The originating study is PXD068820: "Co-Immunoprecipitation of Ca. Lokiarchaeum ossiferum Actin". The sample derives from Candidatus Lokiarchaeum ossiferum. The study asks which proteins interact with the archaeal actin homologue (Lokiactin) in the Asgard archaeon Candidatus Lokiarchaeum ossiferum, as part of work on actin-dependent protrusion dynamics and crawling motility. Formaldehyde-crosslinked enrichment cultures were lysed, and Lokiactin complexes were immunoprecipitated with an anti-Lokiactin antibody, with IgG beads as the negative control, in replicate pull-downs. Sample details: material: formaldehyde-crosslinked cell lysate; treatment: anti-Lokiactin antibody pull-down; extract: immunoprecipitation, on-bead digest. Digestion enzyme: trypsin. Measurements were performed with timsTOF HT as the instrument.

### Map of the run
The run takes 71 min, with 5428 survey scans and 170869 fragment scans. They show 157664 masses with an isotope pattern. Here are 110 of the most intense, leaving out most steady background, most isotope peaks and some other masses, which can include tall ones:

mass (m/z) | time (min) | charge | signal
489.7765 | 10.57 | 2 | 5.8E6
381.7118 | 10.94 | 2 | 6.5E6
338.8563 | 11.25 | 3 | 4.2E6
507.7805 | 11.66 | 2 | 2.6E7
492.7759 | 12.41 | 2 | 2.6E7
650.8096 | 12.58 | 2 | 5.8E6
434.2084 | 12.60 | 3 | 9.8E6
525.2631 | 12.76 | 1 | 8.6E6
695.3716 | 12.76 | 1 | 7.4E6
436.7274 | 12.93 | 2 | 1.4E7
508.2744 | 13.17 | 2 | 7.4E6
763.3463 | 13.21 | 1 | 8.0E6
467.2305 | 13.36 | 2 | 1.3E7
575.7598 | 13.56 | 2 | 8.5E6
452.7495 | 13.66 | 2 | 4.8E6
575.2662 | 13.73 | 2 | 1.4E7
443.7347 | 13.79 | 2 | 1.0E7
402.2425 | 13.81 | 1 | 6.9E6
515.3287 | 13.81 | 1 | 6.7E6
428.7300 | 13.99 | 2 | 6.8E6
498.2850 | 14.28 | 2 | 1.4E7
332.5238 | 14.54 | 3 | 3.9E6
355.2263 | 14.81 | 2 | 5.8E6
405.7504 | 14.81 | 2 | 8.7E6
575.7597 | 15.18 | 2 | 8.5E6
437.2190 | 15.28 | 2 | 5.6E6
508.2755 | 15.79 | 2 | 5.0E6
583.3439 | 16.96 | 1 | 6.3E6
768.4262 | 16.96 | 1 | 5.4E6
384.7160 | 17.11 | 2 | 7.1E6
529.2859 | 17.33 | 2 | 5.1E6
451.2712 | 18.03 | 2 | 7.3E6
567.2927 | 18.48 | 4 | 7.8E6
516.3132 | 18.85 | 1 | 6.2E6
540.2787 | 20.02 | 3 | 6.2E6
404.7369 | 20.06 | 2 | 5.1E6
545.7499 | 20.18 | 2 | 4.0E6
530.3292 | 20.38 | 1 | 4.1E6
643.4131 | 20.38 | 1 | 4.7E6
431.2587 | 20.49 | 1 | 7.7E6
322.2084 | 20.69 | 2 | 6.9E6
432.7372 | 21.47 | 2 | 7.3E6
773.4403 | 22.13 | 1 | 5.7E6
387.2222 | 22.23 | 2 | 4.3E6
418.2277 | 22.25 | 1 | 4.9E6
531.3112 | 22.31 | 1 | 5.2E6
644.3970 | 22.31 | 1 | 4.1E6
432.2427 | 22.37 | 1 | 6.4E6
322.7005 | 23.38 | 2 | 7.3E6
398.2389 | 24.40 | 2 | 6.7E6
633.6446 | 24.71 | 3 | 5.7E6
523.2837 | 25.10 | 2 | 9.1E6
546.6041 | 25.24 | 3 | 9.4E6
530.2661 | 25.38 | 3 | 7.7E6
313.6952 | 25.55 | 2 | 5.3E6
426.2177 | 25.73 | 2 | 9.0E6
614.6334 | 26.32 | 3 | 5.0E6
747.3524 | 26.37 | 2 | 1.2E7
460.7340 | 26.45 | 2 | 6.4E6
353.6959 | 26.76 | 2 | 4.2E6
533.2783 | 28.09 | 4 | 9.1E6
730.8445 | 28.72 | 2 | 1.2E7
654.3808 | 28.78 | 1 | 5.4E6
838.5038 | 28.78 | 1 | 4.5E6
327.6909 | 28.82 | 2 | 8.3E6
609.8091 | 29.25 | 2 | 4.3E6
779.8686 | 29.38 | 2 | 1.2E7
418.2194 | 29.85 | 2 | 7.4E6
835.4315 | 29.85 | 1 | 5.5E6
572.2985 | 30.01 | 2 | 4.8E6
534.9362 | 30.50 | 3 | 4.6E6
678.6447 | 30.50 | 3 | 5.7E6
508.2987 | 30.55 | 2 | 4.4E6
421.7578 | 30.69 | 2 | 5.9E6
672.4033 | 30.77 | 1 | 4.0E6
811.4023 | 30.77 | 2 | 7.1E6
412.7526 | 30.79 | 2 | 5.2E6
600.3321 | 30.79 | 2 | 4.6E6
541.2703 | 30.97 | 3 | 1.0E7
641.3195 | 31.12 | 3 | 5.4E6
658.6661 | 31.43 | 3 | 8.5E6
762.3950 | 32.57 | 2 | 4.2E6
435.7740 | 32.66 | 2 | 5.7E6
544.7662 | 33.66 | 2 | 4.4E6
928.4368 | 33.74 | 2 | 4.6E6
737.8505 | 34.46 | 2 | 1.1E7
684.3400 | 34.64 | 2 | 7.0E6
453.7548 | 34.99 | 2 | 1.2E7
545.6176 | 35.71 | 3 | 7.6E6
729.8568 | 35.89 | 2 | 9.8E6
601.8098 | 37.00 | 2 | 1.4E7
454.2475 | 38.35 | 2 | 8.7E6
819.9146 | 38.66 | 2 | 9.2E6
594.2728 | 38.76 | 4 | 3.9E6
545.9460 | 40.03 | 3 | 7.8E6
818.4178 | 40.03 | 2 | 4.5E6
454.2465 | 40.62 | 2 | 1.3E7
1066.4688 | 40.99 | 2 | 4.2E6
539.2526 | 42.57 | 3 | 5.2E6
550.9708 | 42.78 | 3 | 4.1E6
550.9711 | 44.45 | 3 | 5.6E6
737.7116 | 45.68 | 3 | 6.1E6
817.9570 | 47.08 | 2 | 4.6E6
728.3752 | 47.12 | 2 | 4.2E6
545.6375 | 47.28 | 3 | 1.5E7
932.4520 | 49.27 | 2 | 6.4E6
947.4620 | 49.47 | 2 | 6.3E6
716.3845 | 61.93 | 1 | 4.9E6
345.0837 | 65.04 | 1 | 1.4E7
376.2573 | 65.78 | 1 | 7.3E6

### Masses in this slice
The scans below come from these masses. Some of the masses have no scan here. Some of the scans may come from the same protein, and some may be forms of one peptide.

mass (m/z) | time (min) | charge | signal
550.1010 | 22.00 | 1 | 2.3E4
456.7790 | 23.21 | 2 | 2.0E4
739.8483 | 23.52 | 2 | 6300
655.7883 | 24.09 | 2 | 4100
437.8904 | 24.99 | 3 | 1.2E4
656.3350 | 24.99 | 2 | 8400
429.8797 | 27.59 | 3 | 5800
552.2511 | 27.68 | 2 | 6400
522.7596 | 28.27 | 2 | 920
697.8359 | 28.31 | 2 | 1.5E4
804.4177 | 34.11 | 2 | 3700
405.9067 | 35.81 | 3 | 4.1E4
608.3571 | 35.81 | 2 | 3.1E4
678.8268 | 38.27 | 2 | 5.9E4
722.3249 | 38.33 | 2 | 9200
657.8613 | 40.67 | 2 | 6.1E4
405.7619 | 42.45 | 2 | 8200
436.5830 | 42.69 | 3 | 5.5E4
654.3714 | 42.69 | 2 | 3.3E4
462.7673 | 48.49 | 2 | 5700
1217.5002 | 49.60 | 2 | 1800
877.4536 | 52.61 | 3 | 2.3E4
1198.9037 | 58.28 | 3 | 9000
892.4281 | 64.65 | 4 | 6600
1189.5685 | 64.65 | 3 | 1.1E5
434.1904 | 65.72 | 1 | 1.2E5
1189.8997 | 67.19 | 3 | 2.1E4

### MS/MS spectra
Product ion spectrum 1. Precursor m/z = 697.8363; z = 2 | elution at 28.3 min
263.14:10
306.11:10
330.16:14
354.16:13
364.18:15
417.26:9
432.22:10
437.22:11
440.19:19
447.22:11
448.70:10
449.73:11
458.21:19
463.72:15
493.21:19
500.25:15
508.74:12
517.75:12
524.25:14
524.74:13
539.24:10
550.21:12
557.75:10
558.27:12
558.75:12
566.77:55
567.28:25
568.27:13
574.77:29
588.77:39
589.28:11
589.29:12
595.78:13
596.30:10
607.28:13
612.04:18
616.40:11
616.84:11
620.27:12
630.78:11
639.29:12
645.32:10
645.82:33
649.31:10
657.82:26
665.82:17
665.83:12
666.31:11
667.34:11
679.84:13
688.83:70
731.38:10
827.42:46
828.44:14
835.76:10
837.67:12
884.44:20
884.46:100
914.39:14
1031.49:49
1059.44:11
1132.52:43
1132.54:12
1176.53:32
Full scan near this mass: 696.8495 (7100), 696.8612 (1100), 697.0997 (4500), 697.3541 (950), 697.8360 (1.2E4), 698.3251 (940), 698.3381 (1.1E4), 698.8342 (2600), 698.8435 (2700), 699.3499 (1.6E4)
Ion assignments: b2 = 263.14, int TM[Oxidation]G = 306.11, y3-H2O = 330.16, b3 = 364.18, b4-H2O = 493.21, b9++ = 524.25, y10++ = 566.77, b10++ = 588.77, y11-H2O++ = 639.29, b11++ = 645.32, prec-CH4SO++ = 665.83, prec-H2O++ = 688.83, y7 = 827.42, y8 = 884.46, y9 = 1031.49, y10 = 1132.52, b10 = 1176.53
Rank 1: VYTM[Oxidation]GPPREELS
Probability correct: 99%
Next best: -

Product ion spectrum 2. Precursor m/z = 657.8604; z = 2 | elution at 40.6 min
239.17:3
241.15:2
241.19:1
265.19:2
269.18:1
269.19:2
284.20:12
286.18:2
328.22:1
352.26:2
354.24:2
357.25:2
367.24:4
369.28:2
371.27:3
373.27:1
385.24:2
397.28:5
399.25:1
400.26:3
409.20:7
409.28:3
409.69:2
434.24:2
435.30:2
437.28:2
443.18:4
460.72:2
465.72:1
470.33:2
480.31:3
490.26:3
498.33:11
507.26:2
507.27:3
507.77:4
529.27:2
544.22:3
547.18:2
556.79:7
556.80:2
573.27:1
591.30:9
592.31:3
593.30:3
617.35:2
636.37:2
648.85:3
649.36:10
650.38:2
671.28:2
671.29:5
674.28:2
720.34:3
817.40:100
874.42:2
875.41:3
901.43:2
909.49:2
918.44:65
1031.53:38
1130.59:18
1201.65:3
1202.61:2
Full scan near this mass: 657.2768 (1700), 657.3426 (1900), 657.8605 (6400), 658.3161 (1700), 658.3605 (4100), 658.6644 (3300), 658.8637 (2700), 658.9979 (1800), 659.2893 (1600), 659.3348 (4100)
Ion assignments: b3 = 284.20, b4 = 397.28, y7++ = 409.20, int PETD = 443.18, a5 = 470.33, b5-H2O = 480.31, y4 = 490.26, b5 = 498.33, y9-H2O++ = 507.26, y10-H2O++ = 556.79, y5 = 591.30, y11-H2O++ = 592.31, prec-H2O++ = 648.85, prec-NH3++ = 649.36, int PETDID = 671.29, y6 = 720.34, y7 = 817.40, y8 = 918.44, y9 = 1031.53, y10 = 1130.59, y11 = 1201.65
Rank 1: LAVLTPETDIDK
Probability correct: 99%
Next best: -
Source protein: ATP citrate synthase (NEF87_000073, A0ABY6HKG4)

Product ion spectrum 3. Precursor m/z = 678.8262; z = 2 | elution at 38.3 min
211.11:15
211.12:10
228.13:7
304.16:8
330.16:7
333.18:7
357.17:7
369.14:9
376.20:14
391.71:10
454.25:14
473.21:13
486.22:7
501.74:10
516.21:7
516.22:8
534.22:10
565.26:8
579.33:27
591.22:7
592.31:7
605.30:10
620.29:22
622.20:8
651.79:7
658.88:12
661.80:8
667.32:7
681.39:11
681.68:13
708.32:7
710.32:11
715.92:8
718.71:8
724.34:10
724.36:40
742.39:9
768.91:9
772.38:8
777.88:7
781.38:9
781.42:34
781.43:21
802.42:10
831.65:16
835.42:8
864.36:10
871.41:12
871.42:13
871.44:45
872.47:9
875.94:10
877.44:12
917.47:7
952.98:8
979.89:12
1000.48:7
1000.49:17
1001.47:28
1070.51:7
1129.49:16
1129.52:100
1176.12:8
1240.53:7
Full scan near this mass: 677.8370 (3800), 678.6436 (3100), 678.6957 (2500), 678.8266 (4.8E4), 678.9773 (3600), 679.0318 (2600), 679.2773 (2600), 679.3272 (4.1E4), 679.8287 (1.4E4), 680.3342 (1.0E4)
Ion assignments: b2-NH3 = 211.11, b2 = 228.13, y2 = 304.16, b3 = 357.17, b4 = 486.22, int QEEF = 534.22, y9++ = 565.26, y10-H2O++ = 620.29, y6 = 724.36, y7 = 871.44, y8 = 1000.48, y9 = 1129.52, y10-NH3 = 1240.53
Rank 1: VQEEFGYLSER
Probability correct: 99%
Next best: -
Source protein: NADH-quinone oxidoreductase subunit NuoE (NEF87_001207, A0ABY6HPU9)

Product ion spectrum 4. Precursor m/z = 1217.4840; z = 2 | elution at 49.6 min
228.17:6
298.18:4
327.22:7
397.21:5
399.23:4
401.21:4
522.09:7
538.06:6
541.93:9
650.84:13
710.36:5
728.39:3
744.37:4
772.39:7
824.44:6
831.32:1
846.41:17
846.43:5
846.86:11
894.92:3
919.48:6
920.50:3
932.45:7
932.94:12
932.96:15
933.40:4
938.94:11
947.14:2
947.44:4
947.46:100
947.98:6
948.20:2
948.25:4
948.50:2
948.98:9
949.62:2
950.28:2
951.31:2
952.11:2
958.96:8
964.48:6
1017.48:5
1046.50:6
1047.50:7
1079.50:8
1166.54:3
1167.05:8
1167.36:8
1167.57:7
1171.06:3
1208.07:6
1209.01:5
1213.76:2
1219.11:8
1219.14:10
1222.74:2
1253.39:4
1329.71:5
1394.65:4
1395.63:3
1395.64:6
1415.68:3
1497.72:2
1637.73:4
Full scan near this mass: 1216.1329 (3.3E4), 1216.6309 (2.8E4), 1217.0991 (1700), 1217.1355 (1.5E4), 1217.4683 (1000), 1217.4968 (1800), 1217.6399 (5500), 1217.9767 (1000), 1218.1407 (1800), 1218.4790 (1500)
Ion assignments: no assignments
Rank 1: unknown

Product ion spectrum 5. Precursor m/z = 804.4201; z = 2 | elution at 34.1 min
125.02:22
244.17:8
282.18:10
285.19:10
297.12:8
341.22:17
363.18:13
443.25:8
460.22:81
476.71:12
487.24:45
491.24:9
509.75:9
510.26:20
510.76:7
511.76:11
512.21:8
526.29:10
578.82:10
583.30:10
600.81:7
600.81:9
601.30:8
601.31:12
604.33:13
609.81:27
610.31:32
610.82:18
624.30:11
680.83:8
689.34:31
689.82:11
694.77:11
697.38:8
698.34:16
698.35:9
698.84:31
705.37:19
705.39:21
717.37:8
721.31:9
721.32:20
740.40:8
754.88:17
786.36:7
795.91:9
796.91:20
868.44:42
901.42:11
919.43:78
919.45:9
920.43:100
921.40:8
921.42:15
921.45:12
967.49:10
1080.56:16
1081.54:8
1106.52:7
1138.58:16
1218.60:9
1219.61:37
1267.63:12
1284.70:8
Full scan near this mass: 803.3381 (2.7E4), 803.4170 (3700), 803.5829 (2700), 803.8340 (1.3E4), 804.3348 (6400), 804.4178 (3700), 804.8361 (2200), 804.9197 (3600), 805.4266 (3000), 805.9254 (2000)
Ion assignments: b3 = 341.22, y3 = 363.18, y4 = 491.24, b5-NH3 = 510.26, y5 = 604.33, b6-NH3 = 624.30, y12-H2O++ = 689.34, y12-NH3++ = 689.82, y12++ = 698.34, y6 = 705.37, b7 = 740.40, y13++ = 754.88, prec-NH3++ = 795.91, y7 = 868.44, y8 = 967.49, y9 = 1081.54, y10 = 1138.58, y11 = 1267.63
Rank 1: VLQEGNVYTIQDTK
Probability correct: 99%
Next best: -
Source protein: Metanogen output domain-containing protein (NEF87_004519, A0ABY6HXH9)

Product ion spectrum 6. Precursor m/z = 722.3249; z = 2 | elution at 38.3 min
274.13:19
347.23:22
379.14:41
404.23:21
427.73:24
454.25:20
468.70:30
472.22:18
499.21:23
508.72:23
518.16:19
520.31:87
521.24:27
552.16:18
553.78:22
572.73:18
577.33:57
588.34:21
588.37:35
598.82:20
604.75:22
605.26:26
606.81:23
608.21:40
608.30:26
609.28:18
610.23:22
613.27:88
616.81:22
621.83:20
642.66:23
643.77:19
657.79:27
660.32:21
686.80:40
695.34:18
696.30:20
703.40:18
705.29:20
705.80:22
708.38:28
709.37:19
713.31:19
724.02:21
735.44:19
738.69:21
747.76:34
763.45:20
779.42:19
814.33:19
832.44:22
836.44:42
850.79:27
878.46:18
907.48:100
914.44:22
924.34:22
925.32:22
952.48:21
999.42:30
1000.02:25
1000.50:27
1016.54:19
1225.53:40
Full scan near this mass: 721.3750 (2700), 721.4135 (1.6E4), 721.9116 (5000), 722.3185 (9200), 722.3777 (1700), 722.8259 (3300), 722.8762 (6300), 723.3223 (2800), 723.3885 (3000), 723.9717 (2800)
Ion assignments: b3 = 379.14, y4 = 520.31, y5 = 577.33, y10-NH3++ = 604.75, y10-NH3++ isotope = 605.26, b5 = 608.21, y10++ = 613.27, y11++ = 686.80, y6 = 708.38, prec-H2O++ = 713.31, y7 = 836.44, b8 = 924.34, y10 = 1225.53
Rank 1: AFC[Carbamidomethyl]NDQMGPYLK
Probability correct: 99%
Next best: -
Source protein: ornithine aminotransferase (NEF87_004673, A0ABY6HXY3)

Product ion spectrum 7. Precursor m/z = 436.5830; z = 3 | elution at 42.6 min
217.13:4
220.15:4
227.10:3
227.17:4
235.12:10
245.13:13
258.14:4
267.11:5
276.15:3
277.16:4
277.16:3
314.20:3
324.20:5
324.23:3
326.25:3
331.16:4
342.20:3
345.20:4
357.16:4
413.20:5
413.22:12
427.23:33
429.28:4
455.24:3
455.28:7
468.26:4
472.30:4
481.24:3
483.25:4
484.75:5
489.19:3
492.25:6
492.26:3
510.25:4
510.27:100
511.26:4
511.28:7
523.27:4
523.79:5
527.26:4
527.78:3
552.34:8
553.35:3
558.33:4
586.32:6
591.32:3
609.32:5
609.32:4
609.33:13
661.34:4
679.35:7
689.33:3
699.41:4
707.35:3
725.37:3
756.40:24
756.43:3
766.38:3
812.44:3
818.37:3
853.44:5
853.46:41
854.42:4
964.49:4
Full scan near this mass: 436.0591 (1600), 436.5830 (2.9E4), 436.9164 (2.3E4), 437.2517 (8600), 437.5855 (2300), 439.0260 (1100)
Ion assignments: int PF-CO = 217.13, b2 = 227.17, int PF = 245.13, y2-H2O = 258.14, int HE = 267.11, b3 = 326.25, int LVE = 342.20, y3 = 413.22, y7++ = 427.23, b4 = 455.28, y8-NH3++ = 483.25, y4-H2O = 492.26, y4 = 510.27, b5 = 552.34, y5-H2O = 591.32, y5 = 609.33, b6 = 699.41, int PFVPHE = 707.35, y6 = 756.40, y7 = 853.46, y8-H2O = 964.49
Rank 1: LLVEPFVPHEK
Probability correct: 99%
Next best: -
Source protein: ATP citrate synthase (NEF87_000073, A0ABY6HKG4)

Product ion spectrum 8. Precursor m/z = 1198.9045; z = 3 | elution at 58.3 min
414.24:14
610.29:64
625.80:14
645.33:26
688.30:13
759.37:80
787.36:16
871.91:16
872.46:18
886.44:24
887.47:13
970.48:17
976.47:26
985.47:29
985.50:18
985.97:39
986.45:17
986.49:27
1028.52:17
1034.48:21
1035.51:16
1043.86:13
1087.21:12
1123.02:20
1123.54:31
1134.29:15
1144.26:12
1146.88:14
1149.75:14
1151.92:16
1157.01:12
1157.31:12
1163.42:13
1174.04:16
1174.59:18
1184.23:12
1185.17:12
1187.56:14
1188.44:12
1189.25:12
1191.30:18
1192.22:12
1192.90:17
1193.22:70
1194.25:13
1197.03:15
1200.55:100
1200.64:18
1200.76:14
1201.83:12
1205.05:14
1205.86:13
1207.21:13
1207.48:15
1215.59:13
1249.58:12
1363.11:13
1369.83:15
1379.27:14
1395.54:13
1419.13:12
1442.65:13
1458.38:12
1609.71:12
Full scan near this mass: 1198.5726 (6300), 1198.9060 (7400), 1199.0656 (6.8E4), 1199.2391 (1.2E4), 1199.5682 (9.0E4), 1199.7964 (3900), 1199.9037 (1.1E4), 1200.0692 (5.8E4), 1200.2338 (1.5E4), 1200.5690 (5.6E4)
Ion assignments: y5 = 645.33, b6 = 688.30, y6 = 759.37, b7 = 787.36, y7 = 872.46, b8 = 886.44, b9 = 985.50, y8 = 1035.51, prec-H2O+++ = 1192.90, prec-NH3+++ = 1193.22
Rank 1: TPEVTC[Carbamidomethyl]VVVDVSQDDPEVQFT[Formyl]WYINNEQVR
Probability correct: 20%
Next best: TPEVTC[Carbamidomethyl]VVVDVS[Formyl]QDDPEVQFTWYINNEQVR (prob. 10%)
The peaks do not settle the modification site.

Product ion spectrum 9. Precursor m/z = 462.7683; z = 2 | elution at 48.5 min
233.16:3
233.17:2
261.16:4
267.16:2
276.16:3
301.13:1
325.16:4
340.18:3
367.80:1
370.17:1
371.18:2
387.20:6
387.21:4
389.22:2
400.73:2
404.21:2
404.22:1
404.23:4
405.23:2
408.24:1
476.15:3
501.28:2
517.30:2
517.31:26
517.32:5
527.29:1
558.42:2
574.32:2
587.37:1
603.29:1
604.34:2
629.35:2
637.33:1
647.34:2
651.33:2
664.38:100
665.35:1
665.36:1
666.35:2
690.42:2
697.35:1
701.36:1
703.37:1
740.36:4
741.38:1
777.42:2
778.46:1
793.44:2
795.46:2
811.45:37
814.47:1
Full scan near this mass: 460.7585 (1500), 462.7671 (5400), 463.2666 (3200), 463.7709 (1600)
Ion assignments: a2 = 233.17, b2 = 261.16, y3-NH3 = 387.20, int FLQ = 389.22, y3 = 404.22, y4 = 517.31, y5 = 664.38, y6-H2O = 793.44, y6 = 811.45
Rank 1: LFFLQTR
Probability correct: 99%
Next best: -
Source protein: pyruvate, phosphate dikinase (NEF87_001511, A0ABY6HRP1)

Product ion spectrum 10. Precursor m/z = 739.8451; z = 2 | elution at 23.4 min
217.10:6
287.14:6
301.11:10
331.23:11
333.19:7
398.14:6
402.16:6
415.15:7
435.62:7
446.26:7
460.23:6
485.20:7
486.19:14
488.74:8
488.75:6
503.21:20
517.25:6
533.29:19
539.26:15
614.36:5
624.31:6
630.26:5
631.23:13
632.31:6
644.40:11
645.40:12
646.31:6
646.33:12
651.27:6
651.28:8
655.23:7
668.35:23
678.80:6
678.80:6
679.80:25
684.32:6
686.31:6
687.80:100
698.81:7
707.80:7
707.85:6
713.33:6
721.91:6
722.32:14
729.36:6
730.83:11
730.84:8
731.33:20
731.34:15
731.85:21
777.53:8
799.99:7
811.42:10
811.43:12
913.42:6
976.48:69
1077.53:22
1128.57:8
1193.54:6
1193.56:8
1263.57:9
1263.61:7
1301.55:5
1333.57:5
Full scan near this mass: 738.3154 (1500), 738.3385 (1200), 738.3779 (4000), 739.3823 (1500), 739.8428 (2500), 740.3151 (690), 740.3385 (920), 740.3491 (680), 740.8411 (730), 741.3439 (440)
Ion assignments: b3 = 287.14, int NAD = 301.11, y3 = 331.23, b4 = 402.16, y4 = 446.26, b5-H2O = 485.20, b5-NH3 = 486.19, y9++ = 488.74, b5 = 503.21, y5 = 533.29, y10++ = 539.26, y12++ = 632.31, prec-CH4SO++ = 707.85, prec-H2O++ = 730.84, prec-NH3++ = 731.33, y9 = 976.48, y10 = 1077.53, y12 = 1263.61
Rank 1: TNADTPQM[Oxidation]ASDAIK
Probability correct: 99%
Next best: -
Source protein: pyruvate, phosphate dikinase (NEF87_001511, A0ABY6HRP1)

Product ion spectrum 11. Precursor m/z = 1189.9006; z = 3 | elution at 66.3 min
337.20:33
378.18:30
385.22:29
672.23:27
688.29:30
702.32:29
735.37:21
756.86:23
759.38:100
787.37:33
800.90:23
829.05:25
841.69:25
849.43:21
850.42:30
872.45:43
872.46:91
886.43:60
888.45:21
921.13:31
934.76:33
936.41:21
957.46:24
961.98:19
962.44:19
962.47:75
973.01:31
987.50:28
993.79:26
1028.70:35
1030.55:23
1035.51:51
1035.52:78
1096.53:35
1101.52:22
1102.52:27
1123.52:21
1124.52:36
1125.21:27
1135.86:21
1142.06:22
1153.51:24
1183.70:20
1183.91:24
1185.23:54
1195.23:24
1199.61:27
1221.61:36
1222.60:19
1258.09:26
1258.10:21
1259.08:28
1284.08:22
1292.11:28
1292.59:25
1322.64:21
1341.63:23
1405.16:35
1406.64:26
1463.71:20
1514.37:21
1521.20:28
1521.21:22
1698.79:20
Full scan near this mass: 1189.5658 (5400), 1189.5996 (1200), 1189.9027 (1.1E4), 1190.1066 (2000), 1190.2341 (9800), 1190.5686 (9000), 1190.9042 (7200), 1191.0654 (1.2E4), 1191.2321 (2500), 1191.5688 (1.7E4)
Ion assignments: y3-NH3 = 385.22, b6 = 688.29, y11++ = 735.37, y6 = 759.38, b7 = 787.37, y13++ = 849.43, y7 = 872.46, b8 = 886.43, y15++ = 962.47, y8 = 1035.52, prec-H2O+++ = 1183.91, b11 = 1199.61, y9 = 1221.61, y21++ = 1292.11, y10 = 1322.64, y22++ = 1341.63
Rank 1: TPEVTC[Carbamidomethyl]VVVDVSQDDPEVQ[Deamidated]FTWYINNEQVR
Probability correct: 40%
Next best: TPEVTC[Carbamidomethyl]VVVDVSQDDPEVQFTWYINNEQVR picked at isotope +1 (prob. 30%); TPEVTC[Carbamidomethyl]VVVDVSQ[Deamidated]DDPEVQFTWYINNEQVR (prob. 15%)

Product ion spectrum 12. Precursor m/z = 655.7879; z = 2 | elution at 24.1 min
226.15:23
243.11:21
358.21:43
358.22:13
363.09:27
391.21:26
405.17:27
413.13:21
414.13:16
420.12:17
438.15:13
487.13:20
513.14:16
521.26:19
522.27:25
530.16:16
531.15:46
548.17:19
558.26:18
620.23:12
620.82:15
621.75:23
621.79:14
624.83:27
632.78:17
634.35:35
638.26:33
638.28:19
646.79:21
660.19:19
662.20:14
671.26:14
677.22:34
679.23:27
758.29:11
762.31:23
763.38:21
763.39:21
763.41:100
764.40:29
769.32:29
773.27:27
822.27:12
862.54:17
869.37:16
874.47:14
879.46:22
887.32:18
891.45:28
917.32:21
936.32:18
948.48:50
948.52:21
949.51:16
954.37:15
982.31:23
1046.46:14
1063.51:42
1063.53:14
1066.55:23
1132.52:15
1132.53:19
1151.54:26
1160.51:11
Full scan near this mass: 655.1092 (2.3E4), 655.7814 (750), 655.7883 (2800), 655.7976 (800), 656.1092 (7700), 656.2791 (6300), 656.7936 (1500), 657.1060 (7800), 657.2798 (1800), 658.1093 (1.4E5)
Ion assignments: y2-H2O = 226.15, y3 = 358.21, b3 = 363.09, b4 = 420.12, y4 = 521.26, b5-H2O = 530.16, b5-NH3 = 531.15, b5 = 548.17, y5 = 634.35, prec-H2O++ = 646.79, b6-NH3 = 660.19, b6 = 677.22, y6 = 763.39, b7-NH3 = 773.27, y7 = 891.45, b8-NH3 = 936.32, y8 = 948.48, y9-NH3 = 1046.46, y9 = 1063.51, y10-H2O = 1132.53
Rank 1: C[Carbamidomethyl]SDGQELYNPK
Probability correct: 99%
Next best: -
Source protein: Uncharacterized protein (NEF87_003584, A0ABY6HXM0)

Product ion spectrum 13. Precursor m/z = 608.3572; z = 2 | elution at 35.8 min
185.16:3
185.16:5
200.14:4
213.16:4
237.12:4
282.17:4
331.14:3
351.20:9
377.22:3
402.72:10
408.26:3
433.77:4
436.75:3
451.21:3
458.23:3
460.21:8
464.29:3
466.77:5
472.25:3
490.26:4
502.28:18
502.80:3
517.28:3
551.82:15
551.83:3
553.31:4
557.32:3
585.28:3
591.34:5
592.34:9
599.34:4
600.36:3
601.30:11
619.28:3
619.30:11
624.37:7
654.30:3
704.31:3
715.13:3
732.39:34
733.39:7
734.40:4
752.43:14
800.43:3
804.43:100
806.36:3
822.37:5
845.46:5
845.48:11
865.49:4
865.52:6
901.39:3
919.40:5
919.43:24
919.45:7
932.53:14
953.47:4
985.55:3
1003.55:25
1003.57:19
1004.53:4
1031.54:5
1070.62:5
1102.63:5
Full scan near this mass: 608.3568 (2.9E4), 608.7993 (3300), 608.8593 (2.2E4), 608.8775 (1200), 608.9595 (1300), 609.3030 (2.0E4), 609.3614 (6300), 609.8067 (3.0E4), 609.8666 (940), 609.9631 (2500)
Ion assignments: a2 = 185.16, int AK = 200.14, b2 = 213.16, y3 = 351.20, y7++ = 402.72, y4 = 464.29, y8++ = 466.77, y9++ = 502.28, y10++ = 551.82, y5 = 592.34, prec-H2O++ = 599.34, b6 = 624.37, b7 = 752.43, y7 = 804.43, b8 = 865.52, y8 = 932.53, y9-H2O = 985.55, y9 = 1003.55, y10 = 1102.63
Rank 1: LVAKPDQLFGK
Probability correct: 99%
Next best: -
Source protein: ATP citrate synthase (NEF87_000073, A0ABY6HKG4)

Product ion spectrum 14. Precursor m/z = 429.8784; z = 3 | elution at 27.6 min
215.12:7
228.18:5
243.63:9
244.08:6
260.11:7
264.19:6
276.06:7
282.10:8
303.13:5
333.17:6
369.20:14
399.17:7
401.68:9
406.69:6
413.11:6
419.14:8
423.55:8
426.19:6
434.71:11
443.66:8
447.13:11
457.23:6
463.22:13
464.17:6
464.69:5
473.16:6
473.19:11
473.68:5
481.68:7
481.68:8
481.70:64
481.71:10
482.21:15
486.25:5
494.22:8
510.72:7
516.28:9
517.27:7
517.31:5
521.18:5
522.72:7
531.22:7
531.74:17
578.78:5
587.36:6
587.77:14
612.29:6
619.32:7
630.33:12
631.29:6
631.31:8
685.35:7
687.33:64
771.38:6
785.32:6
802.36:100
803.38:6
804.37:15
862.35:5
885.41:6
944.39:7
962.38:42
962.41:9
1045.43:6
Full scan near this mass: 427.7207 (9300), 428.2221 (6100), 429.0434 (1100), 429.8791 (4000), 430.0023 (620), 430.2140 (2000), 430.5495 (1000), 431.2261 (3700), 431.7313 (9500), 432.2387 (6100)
Ion assignments: y2-NH3 = 215.12, y3 = 369.20, y7++ = 401.68, y8-NH3++ = 473.19, y8++ = 481.70, y9-NH3++ = 522.72, y10-H2O++ = 578.78, y10++ = 587.77, y6 = 687.33, y7-NH3 = 785.32, y7 = 802.36, y8-H2O = 944.39, y8 = 962.38
Rank 1: IIVC[Carbamidomethyl]DGNFHGR
Probability correct: 99%
Next best: -
Source protein: ornithine aminotransferase (NEF87_004673, A0ABY6HXY3)

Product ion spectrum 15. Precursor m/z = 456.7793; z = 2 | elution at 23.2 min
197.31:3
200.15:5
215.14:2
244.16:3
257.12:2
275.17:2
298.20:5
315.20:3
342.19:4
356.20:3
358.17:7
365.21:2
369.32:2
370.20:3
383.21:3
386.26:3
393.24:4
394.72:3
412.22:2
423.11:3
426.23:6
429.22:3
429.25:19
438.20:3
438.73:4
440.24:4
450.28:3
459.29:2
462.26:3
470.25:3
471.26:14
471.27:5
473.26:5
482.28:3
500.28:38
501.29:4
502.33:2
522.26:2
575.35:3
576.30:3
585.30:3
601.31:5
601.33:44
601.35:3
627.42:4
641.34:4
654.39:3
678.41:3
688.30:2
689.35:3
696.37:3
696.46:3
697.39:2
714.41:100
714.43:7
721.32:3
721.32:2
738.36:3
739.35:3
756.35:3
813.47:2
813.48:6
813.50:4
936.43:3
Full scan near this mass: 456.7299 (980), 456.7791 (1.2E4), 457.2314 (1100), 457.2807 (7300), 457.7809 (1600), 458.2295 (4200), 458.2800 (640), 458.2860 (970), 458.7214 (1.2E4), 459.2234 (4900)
Ion assignments: y5 = 601.33, y6-NH3 = 697.39, y6 = 714.41, y7 = 813.48
Rank 1: VVLSPELR
Probability correct: 85%
Next best: -
Source protein: Quinolinate synthase (NEF87_000739, A0ABY6HLR3)

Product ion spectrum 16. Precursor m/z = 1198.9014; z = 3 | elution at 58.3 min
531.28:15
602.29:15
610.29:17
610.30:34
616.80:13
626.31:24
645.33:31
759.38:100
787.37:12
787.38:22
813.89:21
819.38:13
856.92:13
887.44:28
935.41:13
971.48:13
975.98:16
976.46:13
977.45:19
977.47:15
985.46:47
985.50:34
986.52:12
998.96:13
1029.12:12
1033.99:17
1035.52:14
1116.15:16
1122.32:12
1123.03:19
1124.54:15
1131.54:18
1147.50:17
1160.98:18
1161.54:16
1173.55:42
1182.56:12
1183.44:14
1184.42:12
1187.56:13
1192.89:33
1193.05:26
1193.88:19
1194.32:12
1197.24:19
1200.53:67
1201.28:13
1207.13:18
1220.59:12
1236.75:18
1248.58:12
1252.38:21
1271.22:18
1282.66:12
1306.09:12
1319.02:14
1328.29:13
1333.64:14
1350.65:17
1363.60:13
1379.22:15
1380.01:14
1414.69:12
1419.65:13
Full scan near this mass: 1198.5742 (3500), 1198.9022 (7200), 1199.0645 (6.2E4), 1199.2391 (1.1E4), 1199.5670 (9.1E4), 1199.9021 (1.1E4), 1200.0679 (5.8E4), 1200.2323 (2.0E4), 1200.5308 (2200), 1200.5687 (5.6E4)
Ion assignments: y5 = 645.33, y6 = 759.38, b7 = 787.37, y15++ = 975.98, b9 = 985.50, y8 = 1035.52, prec-H2O+++ = 1192.89, y10 = 1350.65, b13 = 1414.69
Rank 1: TPEVTC[Carbamidomethyl]VVVDVSQDDPEVQFT[Formyl]WYINNEQVR
Probability correct: 40%
Next best: -

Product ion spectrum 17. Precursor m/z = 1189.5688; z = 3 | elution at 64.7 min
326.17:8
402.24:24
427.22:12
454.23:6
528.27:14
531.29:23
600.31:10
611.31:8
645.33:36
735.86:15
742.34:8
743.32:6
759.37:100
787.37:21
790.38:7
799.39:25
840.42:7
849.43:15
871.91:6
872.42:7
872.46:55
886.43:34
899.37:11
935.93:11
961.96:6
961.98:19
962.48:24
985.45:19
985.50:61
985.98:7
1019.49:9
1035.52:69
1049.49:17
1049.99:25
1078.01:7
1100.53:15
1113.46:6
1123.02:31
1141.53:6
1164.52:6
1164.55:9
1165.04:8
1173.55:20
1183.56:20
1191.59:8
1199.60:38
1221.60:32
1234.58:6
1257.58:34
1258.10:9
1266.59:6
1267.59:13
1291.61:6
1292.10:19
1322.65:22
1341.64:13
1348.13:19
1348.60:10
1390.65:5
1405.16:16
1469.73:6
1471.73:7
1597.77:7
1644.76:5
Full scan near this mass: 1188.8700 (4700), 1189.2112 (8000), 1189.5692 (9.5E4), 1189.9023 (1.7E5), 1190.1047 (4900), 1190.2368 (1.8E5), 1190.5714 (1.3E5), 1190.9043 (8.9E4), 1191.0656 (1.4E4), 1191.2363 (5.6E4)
Ion assignments: int PEV = 326.17, y3 = 402.24, b4 = 427.22, int PEVQ = 454.23, b5 = 528.27, y4 = 531.29, y9++ = 611.31, y5 = 645.33, y6-NH3 = 742.34, y6 = 759.37, b7 = 787.37, y12-H2O++ = 790.38, y12++ = 799.39, y13-NH3++ = 840.42, y7 = 872.46, b8 = 886.43, y15++ = 961.98, y15++ isotope = 962.48, b9 = 985.50, y16++ = 1019.49, y8 = 1035.52, b10 = 1100.53, prec-H2O+++ = 1183.56, b11 = 1199.60, y9 = 1221.60, y21++ = 1291.61, y10 = 1322.65, y23++ = 1390.65, y11 = 1469.73, y12 = 1597.77, b15 = 1644.76
Rank 1: TPEVTC[Carbamidomethyl]VVVDVSQDDPEVQFTWYINNEQVR
Probability correct: 95%
Next best: -

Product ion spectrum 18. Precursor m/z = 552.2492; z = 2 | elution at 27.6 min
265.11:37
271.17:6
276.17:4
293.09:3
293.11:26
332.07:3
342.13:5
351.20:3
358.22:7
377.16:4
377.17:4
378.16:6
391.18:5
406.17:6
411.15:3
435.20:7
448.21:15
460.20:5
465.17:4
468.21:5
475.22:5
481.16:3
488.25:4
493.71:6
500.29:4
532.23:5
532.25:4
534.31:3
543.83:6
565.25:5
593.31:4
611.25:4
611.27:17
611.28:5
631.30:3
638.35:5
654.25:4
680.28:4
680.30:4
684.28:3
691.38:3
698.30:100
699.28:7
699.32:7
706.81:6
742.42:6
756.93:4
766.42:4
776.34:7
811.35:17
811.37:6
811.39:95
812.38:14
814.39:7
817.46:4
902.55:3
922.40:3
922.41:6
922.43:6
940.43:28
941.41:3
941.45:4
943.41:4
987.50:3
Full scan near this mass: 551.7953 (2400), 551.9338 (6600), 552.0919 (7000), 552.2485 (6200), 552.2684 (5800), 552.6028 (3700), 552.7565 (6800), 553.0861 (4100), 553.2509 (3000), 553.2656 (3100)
Ion assignments: a2 = 265.11, b2 = 293.11, y3 = 377.17, y4 = 448.21, b4-H2O = 475.22, y5 = 611.27, y6-H2O = 680.28, y6 = 698.30, y7 = 811.39, y8-H2O = 922.41, y8 = 940.43
Rank 1: YEISYADDK
Probability correct: 99%
Next best: -
Source protein: ABC transmembrane type-1 domain-containing protein (NEF87_000724, A0ABY6HLP8)

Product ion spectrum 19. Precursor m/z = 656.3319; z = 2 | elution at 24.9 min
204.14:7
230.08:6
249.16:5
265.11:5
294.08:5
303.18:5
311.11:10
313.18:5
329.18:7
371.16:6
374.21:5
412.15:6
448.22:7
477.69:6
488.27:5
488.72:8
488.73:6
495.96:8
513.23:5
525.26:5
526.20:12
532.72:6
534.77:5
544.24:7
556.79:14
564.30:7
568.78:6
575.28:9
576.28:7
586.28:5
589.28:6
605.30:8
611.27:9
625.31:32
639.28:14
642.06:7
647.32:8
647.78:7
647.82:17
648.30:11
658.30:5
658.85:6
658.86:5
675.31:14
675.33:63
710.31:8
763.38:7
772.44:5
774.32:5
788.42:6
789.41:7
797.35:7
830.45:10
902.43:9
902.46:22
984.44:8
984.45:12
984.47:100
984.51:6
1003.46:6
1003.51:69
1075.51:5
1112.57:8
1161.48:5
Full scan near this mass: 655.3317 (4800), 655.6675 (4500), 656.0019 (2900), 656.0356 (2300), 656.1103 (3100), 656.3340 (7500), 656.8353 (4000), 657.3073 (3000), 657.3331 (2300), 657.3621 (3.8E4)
Ion assignments: int PIY = 374.21, y9++ = 556.79, y5 = 611.27, prec-H2O++ = 647.32, prec-NH3++ = 647.82, b7 = 830.45, y8 = 984.47, y9 = 1112.57
Rank 1: AQKPIYEYDGK
Probability correct: 99%
Next best: -
Source protein: ATP citrate synthase (NEF87_000073, A0ABY6HKG4)

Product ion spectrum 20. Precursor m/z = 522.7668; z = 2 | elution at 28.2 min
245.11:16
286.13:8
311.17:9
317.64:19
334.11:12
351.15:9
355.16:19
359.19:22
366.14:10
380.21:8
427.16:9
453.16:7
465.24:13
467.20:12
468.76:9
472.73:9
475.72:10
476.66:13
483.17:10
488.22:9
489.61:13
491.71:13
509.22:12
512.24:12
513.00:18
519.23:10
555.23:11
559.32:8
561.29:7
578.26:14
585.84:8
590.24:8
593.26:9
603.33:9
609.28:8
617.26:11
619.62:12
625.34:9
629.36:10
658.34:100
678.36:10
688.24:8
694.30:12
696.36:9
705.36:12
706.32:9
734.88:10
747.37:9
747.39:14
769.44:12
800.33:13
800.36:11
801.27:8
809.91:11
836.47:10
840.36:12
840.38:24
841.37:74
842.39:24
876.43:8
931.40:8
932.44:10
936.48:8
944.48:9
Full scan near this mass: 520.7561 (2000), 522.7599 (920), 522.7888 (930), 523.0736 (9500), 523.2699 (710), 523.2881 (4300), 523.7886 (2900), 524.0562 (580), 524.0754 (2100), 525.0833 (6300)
Ion assignments: y5 = 561.29, y6 = 658.34
Rank 1: TGDIPADIDK
Probability correct: 60%
Next best: -
Source protein: Tubulin-like protein CetZ (NEF87_000702, A0ABY6HLN4), if the peptide is right

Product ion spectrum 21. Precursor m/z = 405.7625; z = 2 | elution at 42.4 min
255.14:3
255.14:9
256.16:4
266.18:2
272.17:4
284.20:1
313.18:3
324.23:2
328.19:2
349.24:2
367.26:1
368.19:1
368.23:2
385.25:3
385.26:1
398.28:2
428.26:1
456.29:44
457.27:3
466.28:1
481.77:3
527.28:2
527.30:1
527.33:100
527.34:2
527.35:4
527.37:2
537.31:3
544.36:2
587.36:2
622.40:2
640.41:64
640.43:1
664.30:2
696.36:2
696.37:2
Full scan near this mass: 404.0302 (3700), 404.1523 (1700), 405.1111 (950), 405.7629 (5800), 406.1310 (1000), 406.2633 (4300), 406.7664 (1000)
Ion assignments: y2-NH3 = 255.14, b3-H2O = 266.18, y2 = 272.17, b3 = 284.20, y3-NH3 = 368.23, y3 = 385.26, y4 = 456.29, y5 = 527.33, y6 = 640.41
Rank 1: GLLAAIPR
Probability correct: 99%
Next best: -
Source protein: Vitamin B12 import ATP-binding protein BtuD (NEF87_000726, A0ABY6HLQ3)

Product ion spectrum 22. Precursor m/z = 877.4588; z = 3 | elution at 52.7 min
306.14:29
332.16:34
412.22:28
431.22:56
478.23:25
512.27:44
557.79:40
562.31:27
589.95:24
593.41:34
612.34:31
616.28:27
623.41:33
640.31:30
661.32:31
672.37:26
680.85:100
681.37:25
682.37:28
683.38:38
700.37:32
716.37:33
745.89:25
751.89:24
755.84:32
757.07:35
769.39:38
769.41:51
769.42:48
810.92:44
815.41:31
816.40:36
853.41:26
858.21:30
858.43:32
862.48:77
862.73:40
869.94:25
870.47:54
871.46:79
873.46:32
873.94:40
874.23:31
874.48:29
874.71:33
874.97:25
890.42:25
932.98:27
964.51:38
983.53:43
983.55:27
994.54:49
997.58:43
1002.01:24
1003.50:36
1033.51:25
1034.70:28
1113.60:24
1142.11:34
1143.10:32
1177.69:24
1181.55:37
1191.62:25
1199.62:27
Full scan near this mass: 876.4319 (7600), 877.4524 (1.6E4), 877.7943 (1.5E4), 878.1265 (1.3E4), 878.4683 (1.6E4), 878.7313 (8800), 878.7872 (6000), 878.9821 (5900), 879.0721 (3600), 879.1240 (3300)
Ion assignments: b3-H2O = 332.16, b4-H2O = 431.22, y4 = 512.27, b10-H2O++ = 557.79, b6-H2O = 661.32, b12++ = 680.85, y6 = 682.37, b13++ = 716.37, y7 = 769.41, b15-H2O++ = 815.41, y8 = 870.47, prec-H2O+++ = 871.46, y9 = 983.55, b19-NH3++ = 1002.01, b9 = 1033.51, y22++ = 1191.62, y11 = 1199.62
Rank 1: TFTVTEKPEVIDASELTSAVTTYK
Probability correct: 40%
Next best: -

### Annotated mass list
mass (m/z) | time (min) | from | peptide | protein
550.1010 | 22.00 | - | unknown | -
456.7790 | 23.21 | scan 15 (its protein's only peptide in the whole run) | VVLSPELR | Quinolinate synthase (A0ABY6HLR3) (rests on one peptide)
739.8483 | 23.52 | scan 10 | TNADTPQM[Oxidation]ASDAIK | pyruvate, phosphate dikinase (A0ABY6HRP1)
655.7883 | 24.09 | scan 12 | C[Carbamidomethyl]SDGQELYNPK | Uncharacterized protein (A0ABY6HXM0)
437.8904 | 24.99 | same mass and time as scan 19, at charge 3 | AQKPIYEYDGK | ATP citrate synthase (A0ABY6HKG4)
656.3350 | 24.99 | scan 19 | AQKPIYEYDGK | ATP citrate synthase (A0ABY6HKG4)
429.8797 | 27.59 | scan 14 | IIVC[Carbamidomethyl]DGNFHGR | ornithine aminotransferase (A0ABY6HXY3)
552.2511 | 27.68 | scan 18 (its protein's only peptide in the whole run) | YEISYADDK | ABC transmembrane type-1 domain-containing protein (A0ABY6HLP8) (rests on one peptide)
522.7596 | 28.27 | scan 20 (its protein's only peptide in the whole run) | TGDIPADIDK (uncertain) | Tubulin-like protein CetZ (A0ABY6HLN4), if the peptide is right (rests on one peptide)
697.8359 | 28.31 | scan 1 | VYTM[Oxidation]GPPREELS | -
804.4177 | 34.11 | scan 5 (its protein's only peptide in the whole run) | VLQEGNVYTIQDTK | Metanogen output domain-containing protein (A0ABY6HXH9) (rests on one peptide)
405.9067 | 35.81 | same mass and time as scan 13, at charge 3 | LVAKPDQLFGK | ATP citrate synthase (A0ABY6HKG4)
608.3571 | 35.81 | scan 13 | LVAKPDQLFGK | ATP citrate synthase (A0ABY6HKG4)
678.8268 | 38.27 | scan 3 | VQEEFGYLSER | NADH-quinone oxidoreductase subunit NuoE (A0ABY6HPU9)
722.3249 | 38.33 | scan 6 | AFC[Carbamidomethyl]NDQMGPYLK | ornithine aminotransferase (A0ABY6HXY3)
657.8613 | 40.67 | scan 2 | LAVLTPETDIDK | ATP citrate synthase (A0ABY6HKG4)
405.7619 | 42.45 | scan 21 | GLLAAIPR | Vitamin B12 import ATP-binding protein BtuD (A0ABY6HLQ3)
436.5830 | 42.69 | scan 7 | LLVEPFVPHEK | ATP citrate synthase (A0ABY6HKG4)
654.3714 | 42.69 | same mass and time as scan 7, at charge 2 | LLVEPFVPHEK | ATP citrate synthase (A0ABY6HKG4)
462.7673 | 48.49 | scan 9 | LFFLQTR | pyruvate, phosphate dikinase (A0ABY6HRP1)
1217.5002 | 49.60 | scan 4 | unknown | -
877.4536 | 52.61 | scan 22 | TFTVTEKPEVIDASELTSAVTTYK (only a guess) | -
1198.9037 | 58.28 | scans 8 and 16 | TPEVTC[Carbamidomethyl]VVVDVSQDDPEVQFT[Formyl]WYINNEQVR (only a guess) | -
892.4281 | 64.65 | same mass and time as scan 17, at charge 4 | TPEVTC[Carbamidomethyl]VVVDVSQDDPEVQFTWYINNEQVR | -
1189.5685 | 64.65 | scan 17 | TPEVTC[Carbamidomethyl]VVVDVSQDDPEVQFTWYINNEQVR | -
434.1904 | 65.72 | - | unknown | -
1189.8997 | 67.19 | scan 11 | TPEVTC[Carbamidomethyl]VVVDVSQDDPEVQ[Deamidated]FTWYINNEQVR (modification uncertain) | -

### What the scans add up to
- Scans 2, 7, 13 and 19: 4 peptides of ATP citrate synthase (NEF87_000073, A0ABY6HKG4). These scans cover residues 2-12, 32-43, 56-66 and 106-116 of its 427 residues.
- Scans 6 and 14: 2 peptides of ornithine aminotransferase (NEF87_004673, A0ABY6HXY3). These scans cover residues 78-89 and 143-153 of its 419 residues.
- Scans 9 and 10: 2 peptides of pyruvate, phosphate dikinase (NEF87_001511, A0ABY6HRP1). These scans cover residues 335-341 and 541-554 of its 894 residues.